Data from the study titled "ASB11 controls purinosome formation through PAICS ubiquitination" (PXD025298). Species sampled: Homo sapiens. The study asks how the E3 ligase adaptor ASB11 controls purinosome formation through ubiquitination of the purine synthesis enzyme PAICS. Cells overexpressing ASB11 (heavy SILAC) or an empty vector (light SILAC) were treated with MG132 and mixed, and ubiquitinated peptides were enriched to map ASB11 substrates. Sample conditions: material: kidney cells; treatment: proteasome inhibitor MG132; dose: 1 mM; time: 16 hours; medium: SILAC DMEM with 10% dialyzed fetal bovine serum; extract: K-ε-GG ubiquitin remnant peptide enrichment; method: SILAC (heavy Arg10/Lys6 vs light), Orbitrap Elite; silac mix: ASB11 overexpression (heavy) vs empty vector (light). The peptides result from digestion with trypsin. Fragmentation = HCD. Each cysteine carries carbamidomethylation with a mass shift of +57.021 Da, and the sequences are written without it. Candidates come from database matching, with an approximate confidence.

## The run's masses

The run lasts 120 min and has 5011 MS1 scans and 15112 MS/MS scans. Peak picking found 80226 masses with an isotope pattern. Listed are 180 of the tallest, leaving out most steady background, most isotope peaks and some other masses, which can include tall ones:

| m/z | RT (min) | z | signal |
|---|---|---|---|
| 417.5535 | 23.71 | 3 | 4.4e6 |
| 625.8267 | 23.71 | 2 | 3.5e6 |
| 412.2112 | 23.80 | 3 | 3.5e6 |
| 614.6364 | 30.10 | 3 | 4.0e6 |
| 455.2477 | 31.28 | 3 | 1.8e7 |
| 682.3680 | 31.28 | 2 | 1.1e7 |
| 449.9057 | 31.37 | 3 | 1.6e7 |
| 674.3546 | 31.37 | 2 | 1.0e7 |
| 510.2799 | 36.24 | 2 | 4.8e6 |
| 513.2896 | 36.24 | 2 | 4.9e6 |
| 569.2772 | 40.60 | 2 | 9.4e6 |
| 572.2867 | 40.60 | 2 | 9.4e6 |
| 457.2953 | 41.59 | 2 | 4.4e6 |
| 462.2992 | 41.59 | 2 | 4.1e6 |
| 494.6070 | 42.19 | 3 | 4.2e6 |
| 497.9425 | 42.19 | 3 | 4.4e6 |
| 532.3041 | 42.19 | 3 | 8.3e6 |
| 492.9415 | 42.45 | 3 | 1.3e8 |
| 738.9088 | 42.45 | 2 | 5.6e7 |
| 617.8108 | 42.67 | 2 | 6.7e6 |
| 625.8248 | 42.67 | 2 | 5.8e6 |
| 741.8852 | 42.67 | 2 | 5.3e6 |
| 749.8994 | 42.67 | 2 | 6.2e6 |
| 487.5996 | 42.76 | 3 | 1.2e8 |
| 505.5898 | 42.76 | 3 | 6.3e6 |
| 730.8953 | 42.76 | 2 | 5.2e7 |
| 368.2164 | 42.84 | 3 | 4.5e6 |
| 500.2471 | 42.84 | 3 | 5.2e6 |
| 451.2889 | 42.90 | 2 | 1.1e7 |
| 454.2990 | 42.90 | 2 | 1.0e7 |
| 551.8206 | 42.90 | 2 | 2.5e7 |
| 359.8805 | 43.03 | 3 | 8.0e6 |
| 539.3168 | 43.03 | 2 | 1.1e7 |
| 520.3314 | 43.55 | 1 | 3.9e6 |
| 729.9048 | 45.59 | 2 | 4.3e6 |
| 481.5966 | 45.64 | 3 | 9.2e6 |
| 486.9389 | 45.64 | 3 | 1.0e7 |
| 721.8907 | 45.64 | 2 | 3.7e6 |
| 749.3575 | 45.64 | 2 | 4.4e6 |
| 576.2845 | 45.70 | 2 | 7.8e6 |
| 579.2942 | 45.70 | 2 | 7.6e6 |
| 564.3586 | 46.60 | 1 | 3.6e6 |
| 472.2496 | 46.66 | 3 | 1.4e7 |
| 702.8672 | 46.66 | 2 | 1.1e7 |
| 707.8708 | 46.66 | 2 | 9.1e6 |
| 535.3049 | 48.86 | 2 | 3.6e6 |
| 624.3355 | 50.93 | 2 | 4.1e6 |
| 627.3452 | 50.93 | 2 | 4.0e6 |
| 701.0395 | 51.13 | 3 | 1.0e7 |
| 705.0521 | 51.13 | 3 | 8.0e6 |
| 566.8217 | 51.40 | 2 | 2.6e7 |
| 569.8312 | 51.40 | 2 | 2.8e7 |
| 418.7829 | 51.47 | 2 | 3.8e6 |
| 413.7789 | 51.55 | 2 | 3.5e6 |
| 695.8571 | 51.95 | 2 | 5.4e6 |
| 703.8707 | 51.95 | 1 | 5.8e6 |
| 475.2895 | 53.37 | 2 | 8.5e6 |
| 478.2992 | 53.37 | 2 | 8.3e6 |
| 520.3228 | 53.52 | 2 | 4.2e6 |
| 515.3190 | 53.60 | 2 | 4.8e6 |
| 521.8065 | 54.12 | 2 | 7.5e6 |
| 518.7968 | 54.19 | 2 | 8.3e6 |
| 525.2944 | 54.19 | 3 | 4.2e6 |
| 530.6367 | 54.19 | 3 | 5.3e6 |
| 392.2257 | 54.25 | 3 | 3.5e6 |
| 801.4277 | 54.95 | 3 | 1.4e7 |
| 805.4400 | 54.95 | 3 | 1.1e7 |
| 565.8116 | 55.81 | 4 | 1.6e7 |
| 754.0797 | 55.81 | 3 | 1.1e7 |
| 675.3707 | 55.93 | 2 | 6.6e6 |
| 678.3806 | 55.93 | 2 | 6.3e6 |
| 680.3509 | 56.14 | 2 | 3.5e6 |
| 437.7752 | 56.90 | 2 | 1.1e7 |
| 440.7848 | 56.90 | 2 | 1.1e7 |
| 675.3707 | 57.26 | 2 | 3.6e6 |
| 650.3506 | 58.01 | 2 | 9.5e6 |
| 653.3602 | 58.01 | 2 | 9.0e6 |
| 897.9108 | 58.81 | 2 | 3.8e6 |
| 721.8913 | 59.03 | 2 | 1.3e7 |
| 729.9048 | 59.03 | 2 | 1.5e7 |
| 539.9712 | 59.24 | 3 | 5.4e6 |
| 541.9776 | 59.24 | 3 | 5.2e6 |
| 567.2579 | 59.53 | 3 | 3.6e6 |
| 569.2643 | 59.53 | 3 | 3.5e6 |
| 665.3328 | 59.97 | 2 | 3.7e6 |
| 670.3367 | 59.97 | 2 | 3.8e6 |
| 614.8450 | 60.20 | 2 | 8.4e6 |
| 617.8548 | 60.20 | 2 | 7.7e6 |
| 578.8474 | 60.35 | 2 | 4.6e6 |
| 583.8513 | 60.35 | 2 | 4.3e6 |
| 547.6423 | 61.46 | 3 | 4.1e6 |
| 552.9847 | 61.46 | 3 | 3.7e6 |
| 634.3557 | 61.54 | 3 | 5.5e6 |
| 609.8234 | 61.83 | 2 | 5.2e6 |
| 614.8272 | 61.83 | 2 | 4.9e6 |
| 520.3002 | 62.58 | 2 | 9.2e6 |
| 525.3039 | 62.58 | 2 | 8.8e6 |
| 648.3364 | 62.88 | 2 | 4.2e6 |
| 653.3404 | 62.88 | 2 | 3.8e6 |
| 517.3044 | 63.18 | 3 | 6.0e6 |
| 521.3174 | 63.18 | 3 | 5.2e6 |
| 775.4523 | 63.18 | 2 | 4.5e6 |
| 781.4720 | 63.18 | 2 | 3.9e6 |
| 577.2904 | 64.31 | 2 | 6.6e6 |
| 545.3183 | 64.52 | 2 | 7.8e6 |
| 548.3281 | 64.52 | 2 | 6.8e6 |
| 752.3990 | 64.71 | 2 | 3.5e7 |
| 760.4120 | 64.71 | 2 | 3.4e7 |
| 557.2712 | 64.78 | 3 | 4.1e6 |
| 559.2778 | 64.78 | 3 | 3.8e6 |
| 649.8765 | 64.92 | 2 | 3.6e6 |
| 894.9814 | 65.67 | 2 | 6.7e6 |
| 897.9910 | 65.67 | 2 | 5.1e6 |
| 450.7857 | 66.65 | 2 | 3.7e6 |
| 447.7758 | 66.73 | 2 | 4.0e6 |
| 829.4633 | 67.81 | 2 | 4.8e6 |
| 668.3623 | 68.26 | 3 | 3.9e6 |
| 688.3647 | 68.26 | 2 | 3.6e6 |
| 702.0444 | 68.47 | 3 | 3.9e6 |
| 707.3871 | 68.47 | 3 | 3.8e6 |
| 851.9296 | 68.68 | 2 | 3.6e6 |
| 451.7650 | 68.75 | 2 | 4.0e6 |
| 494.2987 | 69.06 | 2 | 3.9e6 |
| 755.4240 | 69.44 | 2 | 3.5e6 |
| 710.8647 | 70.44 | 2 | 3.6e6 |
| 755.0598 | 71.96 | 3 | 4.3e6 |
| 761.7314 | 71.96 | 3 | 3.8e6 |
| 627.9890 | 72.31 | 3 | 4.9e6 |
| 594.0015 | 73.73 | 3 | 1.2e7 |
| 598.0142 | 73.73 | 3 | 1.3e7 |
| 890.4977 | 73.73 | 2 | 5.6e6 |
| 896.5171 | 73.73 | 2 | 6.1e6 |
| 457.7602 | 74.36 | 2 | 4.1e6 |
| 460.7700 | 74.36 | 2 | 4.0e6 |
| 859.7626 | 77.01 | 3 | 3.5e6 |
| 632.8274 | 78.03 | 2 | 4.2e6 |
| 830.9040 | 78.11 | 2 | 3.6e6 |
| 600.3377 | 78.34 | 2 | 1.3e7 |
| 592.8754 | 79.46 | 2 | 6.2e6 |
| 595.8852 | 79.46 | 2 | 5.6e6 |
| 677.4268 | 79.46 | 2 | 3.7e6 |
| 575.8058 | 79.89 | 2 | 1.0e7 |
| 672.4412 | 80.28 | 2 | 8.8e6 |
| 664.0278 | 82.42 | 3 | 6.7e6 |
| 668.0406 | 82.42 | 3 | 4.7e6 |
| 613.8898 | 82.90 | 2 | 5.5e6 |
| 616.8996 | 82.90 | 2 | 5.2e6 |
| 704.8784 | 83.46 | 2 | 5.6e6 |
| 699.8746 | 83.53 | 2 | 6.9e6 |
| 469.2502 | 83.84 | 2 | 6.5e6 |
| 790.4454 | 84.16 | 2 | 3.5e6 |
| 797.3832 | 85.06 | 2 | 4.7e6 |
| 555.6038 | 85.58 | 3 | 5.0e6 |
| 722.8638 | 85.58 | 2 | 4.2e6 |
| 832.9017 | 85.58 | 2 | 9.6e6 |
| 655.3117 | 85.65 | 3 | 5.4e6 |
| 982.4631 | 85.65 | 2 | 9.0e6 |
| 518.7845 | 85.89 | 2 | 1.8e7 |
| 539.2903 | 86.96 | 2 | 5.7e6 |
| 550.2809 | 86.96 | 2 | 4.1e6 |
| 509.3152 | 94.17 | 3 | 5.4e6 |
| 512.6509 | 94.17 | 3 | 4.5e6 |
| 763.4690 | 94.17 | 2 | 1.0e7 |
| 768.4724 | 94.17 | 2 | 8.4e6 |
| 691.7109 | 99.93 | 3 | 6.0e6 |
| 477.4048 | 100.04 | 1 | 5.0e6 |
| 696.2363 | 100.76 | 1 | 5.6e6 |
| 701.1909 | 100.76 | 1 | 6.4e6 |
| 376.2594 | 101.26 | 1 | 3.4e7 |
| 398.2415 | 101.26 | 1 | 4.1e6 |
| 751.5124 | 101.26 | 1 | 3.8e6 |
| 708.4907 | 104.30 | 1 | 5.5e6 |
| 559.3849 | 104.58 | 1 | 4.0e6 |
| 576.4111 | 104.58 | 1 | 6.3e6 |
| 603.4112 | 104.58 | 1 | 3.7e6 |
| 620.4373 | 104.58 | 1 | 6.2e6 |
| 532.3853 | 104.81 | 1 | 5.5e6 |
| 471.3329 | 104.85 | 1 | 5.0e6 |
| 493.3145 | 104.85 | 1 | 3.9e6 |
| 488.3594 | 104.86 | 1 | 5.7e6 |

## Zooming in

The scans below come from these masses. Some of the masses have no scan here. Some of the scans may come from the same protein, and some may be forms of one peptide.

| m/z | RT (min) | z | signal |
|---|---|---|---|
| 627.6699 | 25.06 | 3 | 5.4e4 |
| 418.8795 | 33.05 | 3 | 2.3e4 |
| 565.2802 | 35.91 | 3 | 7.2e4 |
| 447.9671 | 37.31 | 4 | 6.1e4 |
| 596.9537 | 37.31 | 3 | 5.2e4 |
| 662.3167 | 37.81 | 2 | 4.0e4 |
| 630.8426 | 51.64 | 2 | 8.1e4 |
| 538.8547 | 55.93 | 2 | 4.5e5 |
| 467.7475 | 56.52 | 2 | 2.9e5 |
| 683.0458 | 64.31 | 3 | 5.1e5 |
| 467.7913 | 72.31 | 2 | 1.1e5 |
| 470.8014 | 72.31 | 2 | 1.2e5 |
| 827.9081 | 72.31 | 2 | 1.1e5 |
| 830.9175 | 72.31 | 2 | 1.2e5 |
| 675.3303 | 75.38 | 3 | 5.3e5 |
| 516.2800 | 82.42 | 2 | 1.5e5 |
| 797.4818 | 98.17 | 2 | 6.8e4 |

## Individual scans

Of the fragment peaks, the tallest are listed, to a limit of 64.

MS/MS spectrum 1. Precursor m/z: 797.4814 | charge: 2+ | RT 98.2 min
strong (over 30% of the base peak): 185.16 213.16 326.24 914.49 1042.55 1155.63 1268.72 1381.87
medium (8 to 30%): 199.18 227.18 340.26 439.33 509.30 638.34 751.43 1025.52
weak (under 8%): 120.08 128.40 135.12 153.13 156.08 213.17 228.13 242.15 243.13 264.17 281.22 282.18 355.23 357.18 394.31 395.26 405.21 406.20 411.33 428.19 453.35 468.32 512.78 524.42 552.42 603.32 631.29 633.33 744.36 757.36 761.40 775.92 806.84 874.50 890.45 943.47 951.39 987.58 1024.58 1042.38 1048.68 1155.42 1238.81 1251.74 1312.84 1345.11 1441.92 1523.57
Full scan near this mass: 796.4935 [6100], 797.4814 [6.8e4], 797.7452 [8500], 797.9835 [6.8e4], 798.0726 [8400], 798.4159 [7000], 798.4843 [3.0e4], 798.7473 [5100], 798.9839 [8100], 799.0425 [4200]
Peak labels:
135.12: y1-H2O
153.13: y1
185.16: a2
199.18: int. LL-CO
213.16: b2
227.18: int. LL
228.13: int. NL
242.15: int. LQ
243.13: int. LE
264.17: y2-H2O
282.18: y2
326.24: b3
340.26: int. LLL
355.23: int. LLQ
357.18: int. LEN
395.26: y3
405.21: int. LQY
406.20: int. YLE
411.33: a4
439.33: b4
468.32: int. LLLQ
509.30: y4
512.78: y8-H2O^2+
638.34: y5
751.43: y6
914.49: y7
1025.52: y8-NH3
1042.55: y8
1155.63: y9
1268.72: y10
Shortlist:
  LVLLLQYLENLEK[Label:13C(6)] (0.99)
Source protein: Serine/threonine-protein kinase SMG1 (SMG1, Q96Q15)

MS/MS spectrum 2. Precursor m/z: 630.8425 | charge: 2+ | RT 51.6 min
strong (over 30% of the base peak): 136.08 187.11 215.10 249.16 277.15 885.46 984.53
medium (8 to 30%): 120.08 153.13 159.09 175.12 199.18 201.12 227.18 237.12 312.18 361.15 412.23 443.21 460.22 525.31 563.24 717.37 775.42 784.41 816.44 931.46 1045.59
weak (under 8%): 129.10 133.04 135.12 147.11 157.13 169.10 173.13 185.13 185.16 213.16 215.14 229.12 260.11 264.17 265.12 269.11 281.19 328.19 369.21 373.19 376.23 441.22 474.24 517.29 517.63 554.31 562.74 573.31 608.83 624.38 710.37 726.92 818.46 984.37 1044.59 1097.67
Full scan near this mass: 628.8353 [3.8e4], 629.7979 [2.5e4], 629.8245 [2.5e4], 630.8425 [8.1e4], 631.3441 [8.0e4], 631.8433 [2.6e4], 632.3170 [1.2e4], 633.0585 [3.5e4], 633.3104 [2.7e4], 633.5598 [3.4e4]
Peak labels:
133.04: imm(C(cam))
135.12: y1-H2O
136.08: imm(Y)
153.13: y1
173.13: int. VT-CO
185.16: int. IV-CO
201.12: int. VT
213.16: int. IV
249.16: a2
260.11: int. CV
264.17: y2-NH3
277.15: b2
281.19: y2
361.15: int. VTC
373.19: int. CVI
376.23: b3
412.23: y3
460.22: int. VTCV
474.24: int. IVTC
525.31: y4
624.38: y5
784.41: y6
885.46: y7
984.53: y8
Shortlist:
  YIVTCVIMQK[Label:13C(6)] (0.99)
Source protein: Dynein light chain Tctex-type 1 (DYNLT1, P63172)

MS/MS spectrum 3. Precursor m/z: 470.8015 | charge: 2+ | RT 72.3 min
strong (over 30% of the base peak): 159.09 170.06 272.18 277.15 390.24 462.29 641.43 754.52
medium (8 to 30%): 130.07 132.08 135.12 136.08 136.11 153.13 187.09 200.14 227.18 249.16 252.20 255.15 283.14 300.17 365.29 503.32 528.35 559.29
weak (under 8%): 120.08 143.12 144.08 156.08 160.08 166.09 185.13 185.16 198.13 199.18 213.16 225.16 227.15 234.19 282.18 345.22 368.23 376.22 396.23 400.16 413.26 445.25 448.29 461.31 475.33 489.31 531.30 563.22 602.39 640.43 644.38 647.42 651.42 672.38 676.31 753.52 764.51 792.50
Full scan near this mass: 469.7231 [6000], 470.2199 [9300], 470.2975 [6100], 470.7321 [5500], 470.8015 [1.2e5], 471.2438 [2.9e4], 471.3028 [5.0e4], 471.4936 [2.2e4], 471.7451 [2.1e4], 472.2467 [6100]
Peak labels:
135.12: y1-H2O
136.08: imm(Y)
136.11: y1-NH3
153.13: y1
159.09: imm(W)
185.16: int. LV-CO
199.18: int. LL-CO
213.16: int. LV
227.18: int. LL
234.19: y2-H2O
249.16: int. LY-CO
252.20: y2
272.18: a2
277.15: int. LY
300.17: b2
365.29: y3
376.22: int. YLV
390.24: int. LLY
413.26: b3
462.29: p-NH3^2+
489.31: int. LYLV
503.32: int. LLYL
528.35: y4
641.43: y5
754.52: y6
Shortlist:
  WLLYLVK[Label:13C(6)] (0.99)
Source protein: Integrin alpha-6 (ITGA6, P23229)

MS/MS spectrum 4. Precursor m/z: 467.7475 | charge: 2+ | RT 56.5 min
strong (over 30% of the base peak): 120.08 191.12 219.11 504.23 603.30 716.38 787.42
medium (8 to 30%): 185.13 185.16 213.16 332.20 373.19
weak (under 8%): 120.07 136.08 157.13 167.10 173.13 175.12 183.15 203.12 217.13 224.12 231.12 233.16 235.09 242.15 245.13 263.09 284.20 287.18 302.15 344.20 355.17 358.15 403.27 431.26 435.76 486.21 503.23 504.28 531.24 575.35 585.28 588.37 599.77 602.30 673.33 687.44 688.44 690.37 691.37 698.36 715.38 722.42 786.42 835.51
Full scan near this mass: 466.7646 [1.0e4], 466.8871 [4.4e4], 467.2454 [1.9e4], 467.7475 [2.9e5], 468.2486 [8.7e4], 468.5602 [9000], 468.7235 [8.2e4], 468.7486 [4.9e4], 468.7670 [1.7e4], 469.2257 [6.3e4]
Peak labels:
120.08: imm(F)
185.13: y1
185.16: int. IV-CO
191.12: a2
203.12: int. VM-CO
213.16: int. IV
219.11: b2
231.12: int. VM
235.09: int. MM-CO
242.15: y2
263.09: int. MM
284.20: int. AIV
302.15: y5^2+
332.20: b3
344.20: int. IVM
373.19: y3
403.27: a4
431.26: b4
504.23: y4
603.30: y5
716.38: y6
787.42: y7
Shortlist:
  FAIVMMGR[Label:13C(6)15N(4)] (0.99)
Source protein: Ubiquitin carboxyl-terminal hydrolase 7 (USP7, Q93009)

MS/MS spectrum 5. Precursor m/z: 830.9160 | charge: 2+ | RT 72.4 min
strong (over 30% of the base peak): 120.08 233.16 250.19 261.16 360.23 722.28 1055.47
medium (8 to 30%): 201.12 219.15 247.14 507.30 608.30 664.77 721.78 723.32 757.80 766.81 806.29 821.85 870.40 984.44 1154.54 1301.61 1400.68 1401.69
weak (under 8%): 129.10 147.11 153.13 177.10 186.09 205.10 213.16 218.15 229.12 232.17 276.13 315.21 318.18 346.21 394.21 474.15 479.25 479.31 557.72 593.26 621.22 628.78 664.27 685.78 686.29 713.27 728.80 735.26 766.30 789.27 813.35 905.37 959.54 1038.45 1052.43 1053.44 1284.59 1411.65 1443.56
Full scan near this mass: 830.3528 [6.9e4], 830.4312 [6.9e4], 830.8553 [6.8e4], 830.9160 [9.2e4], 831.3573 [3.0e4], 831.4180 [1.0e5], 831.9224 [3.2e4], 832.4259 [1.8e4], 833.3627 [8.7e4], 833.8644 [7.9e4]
Peak labels:
120.08: imm(F)
153.13: y1
186.09: int. AN
213.16: int. LV
219.15: int. VF-CO
232.17: y2-H2O
233.16: a2
247.14: int. VF
250.19: y2
261.16: b2
318.18: int. FVA
346.21: int. VFV
360.23: b3
474.15: int. DEND
507.30: b4
608.30: y5
723.32: y6
870.40: y7
984.44: y8
1038.45: y9-NH3
1055.47: y9
1154.54: y10
1284.59: y11-NH3
1301.61: y11
1400.68: y12
1401.69: y12 isotope
1411.65: b12
Shortlist:
  FLVFVANFDENDPK[Label:13C(6)] (0.99)
Source protein: Rab GDP dissociation inhibitor alpha (GDI1, P31150)

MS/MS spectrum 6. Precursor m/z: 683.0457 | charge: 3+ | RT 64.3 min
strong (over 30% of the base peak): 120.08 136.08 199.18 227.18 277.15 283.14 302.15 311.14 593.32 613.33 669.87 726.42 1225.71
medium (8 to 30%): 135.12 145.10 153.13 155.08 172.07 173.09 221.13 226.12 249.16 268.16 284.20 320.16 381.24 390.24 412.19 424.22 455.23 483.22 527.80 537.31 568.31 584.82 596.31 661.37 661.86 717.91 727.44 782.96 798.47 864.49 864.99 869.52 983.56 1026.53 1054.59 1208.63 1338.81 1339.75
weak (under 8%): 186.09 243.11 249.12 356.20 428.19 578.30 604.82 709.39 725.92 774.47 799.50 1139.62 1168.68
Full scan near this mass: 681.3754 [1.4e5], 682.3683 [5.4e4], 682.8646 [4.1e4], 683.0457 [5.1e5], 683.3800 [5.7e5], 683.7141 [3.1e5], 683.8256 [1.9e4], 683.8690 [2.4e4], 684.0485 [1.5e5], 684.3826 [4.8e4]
Peak labels:
120.08: imm(F)
135.12: y1-H2O
136.08: imm(Y)
145.10: a2
153.13: y1
155.08: b2-H2O
172.07: int. GN
173.09: b2
186.09: int. NA
199.18: int. LL-CO
221.13: int. TF-CO
227.18: int. LL
243.11: int. GNA
249.12: int. TF
249.16: int. YL-CO
268.16: y2
277.15: int. YL
283.14: int. FY-CO
284.20: int. LIG
302.15: b3-H2O
311.14: int. FY
320.16: b3
356.20: int. IGNA
381.24: y3
390.24: int. YLL
412.19: int. TFY
424.22: int. FYL
455.23: a4
483.22: b4
527.80: y10^2+
537.31: int. FYLL
568.31: a5
578.30: b5-H2O
584.82: y11^2+
593.32: y5
596.31: b5
604.82: y12-NH3^2+
613.33: y12^2+
669.87: y13^2+
709.39: b6
717.91: y14-NH3^2+
726.42: y14^2+
727.44: y6
782.96: y15^2+
798.47: y7
864.49: y16^2+
864.99: y16^2+ isotope
869.52: y8
983.56: y9
1054.59: y10
1208.63: y12-NH3
Shortlist:
  ATFYLLIGNANAAK[Label:13C(6)]PDLDK[Label:13C(6)] (0.99)
Source protein: Mitochondrial import receptor subunit TOM70 (TOMM70, O94826)

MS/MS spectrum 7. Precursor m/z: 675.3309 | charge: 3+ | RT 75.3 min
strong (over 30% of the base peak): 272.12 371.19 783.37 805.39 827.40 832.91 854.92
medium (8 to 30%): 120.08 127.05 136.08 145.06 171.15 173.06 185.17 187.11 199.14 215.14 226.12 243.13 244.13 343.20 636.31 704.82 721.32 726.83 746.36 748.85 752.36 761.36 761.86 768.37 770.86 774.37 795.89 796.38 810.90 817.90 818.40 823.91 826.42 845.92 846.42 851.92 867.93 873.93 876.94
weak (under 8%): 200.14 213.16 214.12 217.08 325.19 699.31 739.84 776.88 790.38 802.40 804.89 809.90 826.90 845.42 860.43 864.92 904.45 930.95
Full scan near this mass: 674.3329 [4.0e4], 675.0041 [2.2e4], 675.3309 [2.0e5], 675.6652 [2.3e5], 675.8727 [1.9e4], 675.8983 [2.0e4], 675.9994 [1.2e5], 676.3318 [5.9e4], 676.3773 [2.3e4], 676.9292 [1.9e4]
Peak labels: no ion series assigned
Shortlist: none found

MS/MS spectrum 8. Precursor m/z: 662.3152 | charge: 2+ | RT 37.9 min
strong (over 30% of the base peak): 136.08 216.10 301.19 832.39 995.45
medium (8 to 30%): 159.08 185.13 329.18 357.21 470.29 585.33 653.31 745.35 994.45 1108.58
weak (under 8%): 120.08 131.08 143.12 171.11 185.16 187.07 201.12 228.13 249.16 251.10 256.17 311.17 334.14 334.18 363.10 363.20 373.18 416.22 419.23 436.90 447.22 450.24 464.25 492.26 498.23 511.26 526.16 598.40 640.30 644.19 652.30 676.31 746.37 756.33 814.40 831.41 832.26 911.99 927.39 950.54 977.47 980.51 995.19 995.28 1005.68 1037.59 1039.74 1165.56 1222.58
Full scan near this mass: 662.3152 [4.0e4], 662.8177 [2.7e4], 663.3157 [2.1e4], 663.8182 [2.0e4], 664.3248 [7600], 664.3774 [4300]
Peak labels:
131.08: a2
136.08: imm(Y)
143.12: int. GL-CO
159.08: b2
171.11: int. GL
185.13: y1
216.10: b3
228.13: int. GGL
251.10: int. YS
256.17: y2
301.19: a4
311.17: b4-H2O
329.18: b4
334.18: int. GLY
357.21: y3
363.10: int. SCD
373.18: y6^2+
470.29: y4
498.23: y8^2+
526.16: int. YSCD
585.33: y5
653.31: p-H2O^2+
745.35: y6
832.39: y7
995.45: y8
1165.56: y10
1222.58: y11
Shortlist:
  TGGLYSCDITAR[Label:13C(6)15N(4)] (0.99)
Source protein: Integrin alpha-6 (ITGA6, P23229)

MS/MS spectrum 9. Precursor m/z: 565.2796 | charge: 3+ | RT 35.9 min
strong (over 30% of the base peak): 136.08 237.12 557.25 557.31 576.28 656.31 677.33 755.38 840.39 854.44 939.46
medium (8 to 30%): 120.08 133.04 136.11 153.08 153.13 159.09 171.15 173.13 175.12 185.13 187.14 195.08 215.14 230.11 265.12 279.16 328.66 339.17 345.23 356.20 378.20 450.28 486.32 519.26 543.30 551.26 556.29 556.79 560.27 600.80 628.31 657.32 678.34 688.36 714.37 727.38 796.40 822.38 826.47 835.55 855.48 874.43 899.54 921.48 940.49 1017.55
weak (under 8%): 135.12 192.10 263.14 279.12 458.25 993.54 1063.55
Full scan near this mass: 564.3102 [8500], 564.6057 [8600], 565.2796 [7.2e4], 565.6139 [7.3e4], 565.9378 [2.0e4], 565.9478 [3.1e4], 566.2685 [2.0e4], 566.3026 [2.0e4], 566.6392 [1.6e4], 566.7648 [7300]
Peak labels:
133.04: imm(C(cam))
136.08: imm(Y)
185.13: y1
237.12: int. YT-CO
263.14: int. VY
265.12: int. YT
279.12: b4^2+
328.66: b5^2+
339.17: y6^2+
356.20: y3
378.20: b6^2+
458.25: int. CVVV
519.26: y4
551.26: b9-NH3^2+
557.25: b4
576.28: y5
628.31: a5
656.31: b5
677.33: y6
727.38: a6
755.38: b6
822.38: y7-H2O
840.39: y7
854.44: b7
939.46: y8
Shortlist:
  R[Label:13C(6)15N(4)]ETCVVVYTGYGNR[Label:13C(6)15N(4)] (0.99)
Source protein: Survival motor neuron protein (SMN1, Q16637)

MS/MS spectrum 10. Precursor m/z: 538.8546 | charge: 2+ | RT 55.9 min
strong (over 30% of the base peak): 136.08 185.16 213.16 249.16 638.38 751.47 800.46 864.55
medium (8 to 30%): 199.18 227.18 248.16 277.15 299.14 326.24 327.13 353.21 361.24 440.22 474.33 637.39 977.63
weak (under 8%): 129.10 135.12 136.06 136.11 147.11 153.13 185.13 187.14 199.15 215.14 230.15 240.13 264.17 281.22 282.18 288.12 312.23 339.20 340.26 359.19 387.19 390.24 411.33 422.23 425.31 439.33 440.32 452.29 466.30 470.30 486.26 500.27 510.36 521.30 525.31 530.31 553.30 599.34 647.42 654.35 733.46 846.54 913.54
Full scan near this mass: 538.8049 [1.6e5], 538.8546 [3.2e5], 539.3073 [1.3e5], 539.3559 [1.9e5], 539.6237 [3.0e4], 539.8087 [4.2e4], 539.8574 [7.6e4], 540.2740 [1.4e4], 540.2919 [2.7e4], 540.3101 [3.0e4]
Peak labels:
135.12: y1-H2O
136.11: y1-NH3
153.13: y1
185.16: a2
199.15: int. VV
199.18: int. LI-CO
213.16: b2
227.18: int. LI
264.17: y2-H2O
282.18: y2
288.12: int. SAE
312.23: int. LVV
326.24: b3
340.26: int. LIL
353.21: y3
387.19: int. VSAE
411.33: a4
422.23: y4-H2O
425.31: int. ILVV
439.33: b4
521.30: y5-H2O
638.38: y6
733.46: y7-H2O
751.47: y7
846.54: y8-H2O
864.55: y8
977.63: y9
Shortlist:
  VLILVVSAEK[Label:13C(6)] (0.99)
Source protein: Diphosphomevalonate decarboxylase (MVD, P53602)

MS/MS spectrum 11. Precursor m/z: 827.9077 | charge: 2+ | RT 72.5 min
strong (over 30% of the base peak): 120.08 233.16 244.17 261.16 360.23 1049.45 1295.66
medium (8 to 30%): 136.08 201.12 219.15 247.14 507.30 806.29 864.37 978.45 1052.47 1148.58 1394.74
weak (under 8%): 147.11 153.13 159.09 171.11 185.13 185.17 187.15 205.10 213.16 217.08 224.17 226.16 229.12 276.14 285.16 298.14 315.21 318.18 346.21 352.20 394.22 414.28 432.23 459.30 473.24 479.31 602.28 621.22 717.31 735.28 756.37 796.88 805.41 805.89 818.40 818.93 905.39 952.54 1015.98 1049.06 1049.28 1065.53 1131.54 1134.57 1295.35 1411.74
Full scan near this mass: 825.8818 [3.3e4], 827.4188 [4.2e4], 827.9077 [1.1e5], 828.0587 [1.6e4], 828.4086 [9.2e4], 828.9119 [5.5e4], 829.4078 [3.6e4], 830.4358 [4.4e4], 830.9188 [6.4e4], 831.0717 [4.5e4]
Compared with scan 5, the neutral mass is about 6.02 Da lighter. Recurring here: scan 5's b2, b3 and b4. Moved by the same mass: that scan's y1 to 147.11, y2 to 244.17, y5 to 602.28, y6 to 717.31, y7 to 864.37.
Peak labels:
120.08: imm(F)
147.11: y1
171.11: int. VA
185.17: int. LV-CO
213.16: int. LV
219.15: int. VF-CO
226.16: y2-H2O
233.16: a2
244.17: y2
247.14: int. VF
261.16: b2
285.16: int. VAN
318.18: int. FVA
346.21: int. VFV
360.23: b3
459.30: int. LVFV
507.30: b4
602.28: y5
717.31: y6
864.37: y7
1049.45: y9
Shortlist:
  FLVFVANFDENDPK (0.99)
Source protein: Rab GDP dissociation inhibitor alpha (GDI1, P31150)

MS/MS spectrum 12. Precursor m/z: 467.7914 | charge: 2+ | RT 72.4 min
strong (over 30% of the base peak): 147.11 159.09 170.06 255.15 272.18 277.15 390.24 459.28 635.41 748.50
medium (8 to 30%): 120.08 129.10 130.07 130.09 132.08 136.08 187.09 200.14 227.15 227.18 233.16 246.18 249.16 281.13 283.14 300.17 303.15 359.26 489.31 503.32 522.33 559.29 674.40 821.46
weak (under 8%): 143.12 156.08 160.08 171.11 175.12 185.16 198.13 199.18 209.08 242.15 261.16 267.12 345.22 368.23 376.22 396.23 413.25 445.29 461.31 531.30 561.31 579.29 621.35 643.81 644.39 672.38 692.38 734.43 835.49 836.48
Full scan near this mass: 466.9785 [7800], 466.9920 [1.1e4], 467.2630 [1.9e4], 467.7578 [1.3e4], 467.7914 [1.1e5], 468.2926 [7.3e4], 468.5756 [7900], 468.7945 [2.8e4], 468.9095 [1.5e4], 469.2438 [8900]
Relative to scan 3, the neutral mass is about 6.02 Da lighter. Recurring here: that scan's b2 and b3. Moved by the same mass: that scan's y1 to 147.11, y2 to 246.18, y3 to 359.26, y4 to 522.33, y5 to 635.41.
Peak labels:
129.10: y1-H2O
130.09: y1-NH3
136.08: imm(Y)
147.11: y1
159.09: imm(W)
199.18: int. LL-CO
227.18: int. LL
246.18: y2
249.16: int. LY-CO
272.18: a2
277.15: int. LY
300.17: b2
359.26: y3
376.22: int. YLV
390.24: int. LLY
413.25: b3
459.28: p-NH3^2+
489.31: int. LYLV
503.32: int. LLYL
522.33: y4
635.41: y5
748.50: y6
Shortlist:
  WLLYLVK (0.99)
Source protein: Integrin alpha-6 (ITGA6, P23229)

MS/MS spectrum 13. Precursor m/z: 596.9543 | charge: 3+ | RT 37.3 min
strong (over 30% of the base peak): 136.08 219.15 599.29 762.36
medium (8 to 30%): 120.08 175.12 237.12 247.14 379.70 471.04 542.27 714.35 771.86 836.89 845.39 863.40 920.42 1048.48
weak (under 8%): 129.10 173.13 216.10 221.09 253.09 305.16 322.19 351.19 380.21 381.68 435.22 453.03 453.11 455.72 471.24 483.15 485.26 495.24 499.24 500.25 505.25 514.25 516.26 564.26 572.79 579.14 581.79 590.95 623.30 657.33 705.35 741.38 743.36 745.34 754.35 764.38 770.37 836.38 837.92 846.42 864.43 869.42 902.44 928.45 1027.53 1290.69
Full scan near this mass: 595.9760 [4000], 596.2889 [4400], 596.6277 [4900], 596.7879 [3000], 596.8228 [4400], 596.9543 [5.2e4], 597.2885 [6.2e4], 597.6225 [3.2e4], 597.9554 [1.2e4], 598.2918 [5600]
Peak labels:
120.08: imm(F)
136.08: imm(Y)
175.12: y1
219.15: a2
221.09: int. YG
247.14: b2
253.09: int. DH
305.16: y2-NH3
322.19: y2
380.21: int. HK[GG]
381.68: y6^2+
435.22: b6^2+
471.24: a4
485.26: y3
495.24: int. DHK[GG]
499.24: b4
505.25: b8-H2O^2+
514.25: b8^2+
542.27: y4
590.95: p-H2O^3+
599.29: y5
623.30: int. DHK[GG]Q
714.35: y11^2+
762.36: y6
771.86: y12^2+
836.38: y13-H2O^2+
836.89: y13-NH3^2+
845.39: y13^2+
863.40: y7
869.42: b6
920.42: y8
1048.48: y9
Shortlist:
  VFDHK[GG]QGTYGGYFR (0.99)
Source protein: Eukaryotic translation initiation factor 3 subunit C-like protein (EIF3CL, B5ME19) (or a close relative)

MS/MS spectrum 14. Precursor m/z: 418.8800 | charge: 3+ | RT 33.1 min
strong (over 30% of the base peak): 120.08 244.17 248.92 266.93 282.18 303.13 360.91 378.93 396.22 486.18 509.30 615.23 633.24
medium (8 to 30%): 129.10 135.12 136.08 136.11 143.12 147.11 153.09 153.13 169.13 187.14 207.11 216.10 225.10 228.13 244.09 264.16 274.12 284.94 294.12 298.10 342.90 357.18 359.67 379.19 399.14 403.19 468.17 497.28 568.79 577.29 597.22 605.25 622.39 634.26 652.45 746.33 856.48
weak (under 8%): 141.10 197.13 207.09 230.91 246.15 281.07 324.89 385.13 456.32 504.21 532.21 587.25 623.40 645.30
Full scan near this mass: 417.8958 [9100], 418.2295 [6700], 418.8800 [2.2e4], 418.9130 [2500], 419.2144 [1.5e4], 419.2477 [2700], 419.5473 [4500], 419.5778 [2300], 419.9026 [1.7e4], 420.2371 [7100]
Peak labels:
120.08: imm(F)
135.12: y1-H2O
136.11: y1-NH3
153.13: y1
207.09: int. HS-H2O
216.10: int. NE-CO
225.10: int. HS
228.13: int. IN
244.09: int. NE
264.16: y2-H2O
282.18: y2
298.10: int. CH
357.18: int. INE
379.19: y3-NH3
385.13: int. CHS
396.22: y3
399.14: b3
468.17: b4-H2O
486.18: b4
497.28: y8^2+
509.30: y4
577.29: y9^2+
605.25: a5
615.23: b5-H2O
622.39: y5
623.40: y5 isotope
633.24: b5
746.33: b6
856.48: y7
Shortlist:
  TCHSFIINEK[Label:13C(6)] (0.99)
Source protein: Eukaryotic translation initiation factor 3 subunit C-like protein (EIF3CL, B5ME19) (or a close relative)

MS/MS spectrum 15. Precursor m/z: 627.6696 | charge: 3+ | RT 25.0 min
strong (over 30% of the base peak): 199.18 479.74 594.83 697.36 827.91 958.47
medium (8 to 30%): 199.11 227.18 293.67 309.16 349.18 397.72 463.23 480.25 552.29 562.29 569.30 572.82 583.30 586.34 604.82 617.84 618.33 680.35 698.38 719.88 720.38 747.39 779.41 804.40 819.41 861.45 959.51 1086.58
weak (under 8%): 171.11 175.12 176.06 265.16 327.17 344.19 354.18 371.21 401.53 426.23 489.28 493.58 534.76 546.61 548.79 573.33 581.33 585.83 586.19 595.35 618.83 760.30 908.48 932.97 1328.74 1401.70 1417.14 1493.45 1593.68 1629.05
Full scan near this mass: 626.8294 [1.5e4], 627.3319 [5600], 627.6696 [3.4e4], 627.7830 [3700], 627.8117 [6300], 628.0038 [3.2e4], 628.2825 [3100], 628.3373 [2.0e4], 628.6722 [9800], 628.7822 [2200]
Peak labels:
171.11: int. PT-CO
175.12: y1
199.11: int. PT
199.18: a2
227.18: b2
309.16: int. PTQ-H2O
327.17: int. PTQ
349.18: y3
371.21: int. QK[GG]
463.23: y4
479.74: y10^2+
480.25: y10^2+ isotope
534.76: y11-H2O^2+
562.29: y5
569.30: int. PTQK[GG]
697.36: int. PTQK[GG]Q
747.39: y7
804.40: y8
819.41: y15-NH3^2+
827.91: y15^2+
958.47: y10
Shortlist:
  LLPTQK[GG]QPGGGQVNSSR (0.99)
Source protein: mRNA decay activator protein ZFP36L1 (ZFP36L1, Q07352)

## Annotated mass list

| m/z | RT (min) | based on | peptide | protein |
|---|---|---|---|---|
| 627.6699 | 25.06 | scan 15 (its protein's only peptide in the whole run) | LLPTQK[GG]QPGGGQVNSSR | ZFP36L1 (rests on one peptide) |
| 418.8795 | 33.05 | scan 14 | TCHSFIINEK[Label:13C(6)] | EIF3CL (or a close relative) |
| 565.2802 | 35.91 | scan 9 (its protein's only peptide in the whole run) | R[Label:13C(6)15N(4)]ETCVVVYTGYGNR[Label:13C(6)15N(4)] | SMN1 (rests on one peptide) |
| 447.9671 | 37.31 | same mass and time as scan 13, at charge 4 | VFDHK[GG]QGTYGGYFR | EIF3CL (or a close relative) |
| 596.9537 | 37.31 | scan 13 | VFDHK[GG]QGTYGGYFR | EIF3CL (or a close relative) |
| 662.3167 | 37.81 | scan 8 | TGGLYSCDITAR[Label:13C(6)15N(4)] | ITGA6 |
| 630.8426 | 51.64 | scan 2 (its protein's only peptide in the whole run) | YIVTCVIMQK[Label:13C(6)] | DYNLT1 (rests on one peptide) |
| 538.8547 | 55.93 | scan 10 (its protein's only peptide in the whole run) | VLILVVSAEK[Label:13C(6)] | MVD (rests on one peptide) |
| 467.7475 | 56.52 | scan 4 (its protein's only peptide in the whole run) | FAIVMMGR[Label:13C(6)15N(4)] | USP7 (rests on one peptide) |
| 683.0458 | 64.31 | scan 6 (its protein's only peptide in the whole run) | ATFYLLIGNANAAK[Label:13C(6)]PDLDK[Label:13C(6)] | TOMM70 (rests on one peptide) |
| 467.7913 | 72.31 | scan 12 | WLLYLVK | ITGA6 |
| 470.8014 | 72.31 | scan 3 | WLLYLVK[Label:13C(6)] | ITGA6 |
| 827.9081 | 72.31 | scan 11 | FLVFVANFDENDPK | GDI1 |
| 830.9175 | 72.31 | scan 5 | FLVFVANFDENDPK[Label:13C(6)] | GDI1 |
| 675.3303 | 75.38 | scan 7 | unknown | - |
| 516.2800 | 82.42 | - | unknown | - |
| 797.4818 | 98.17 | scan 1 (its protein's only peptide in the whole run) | LVLLLQYLENLEK[Label:13C(6)] | SMG1 (rests on one peptide) |

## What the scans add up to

- Scans 3, 8 and 12: 2 peptides of Integrin alpha-6 (ITGA6, P23229). These scans cover residues 80-91 and 903-909 of its 1130 residues.
- Scans 13 and 14: 2 peptides of Eukaryotic translation initiation factor 3 subunit C-like protein (EIF3CL, B5ME19). These scans cover residues 752-761 and 874-887 of its 914 residues. Each could also come from a close relative.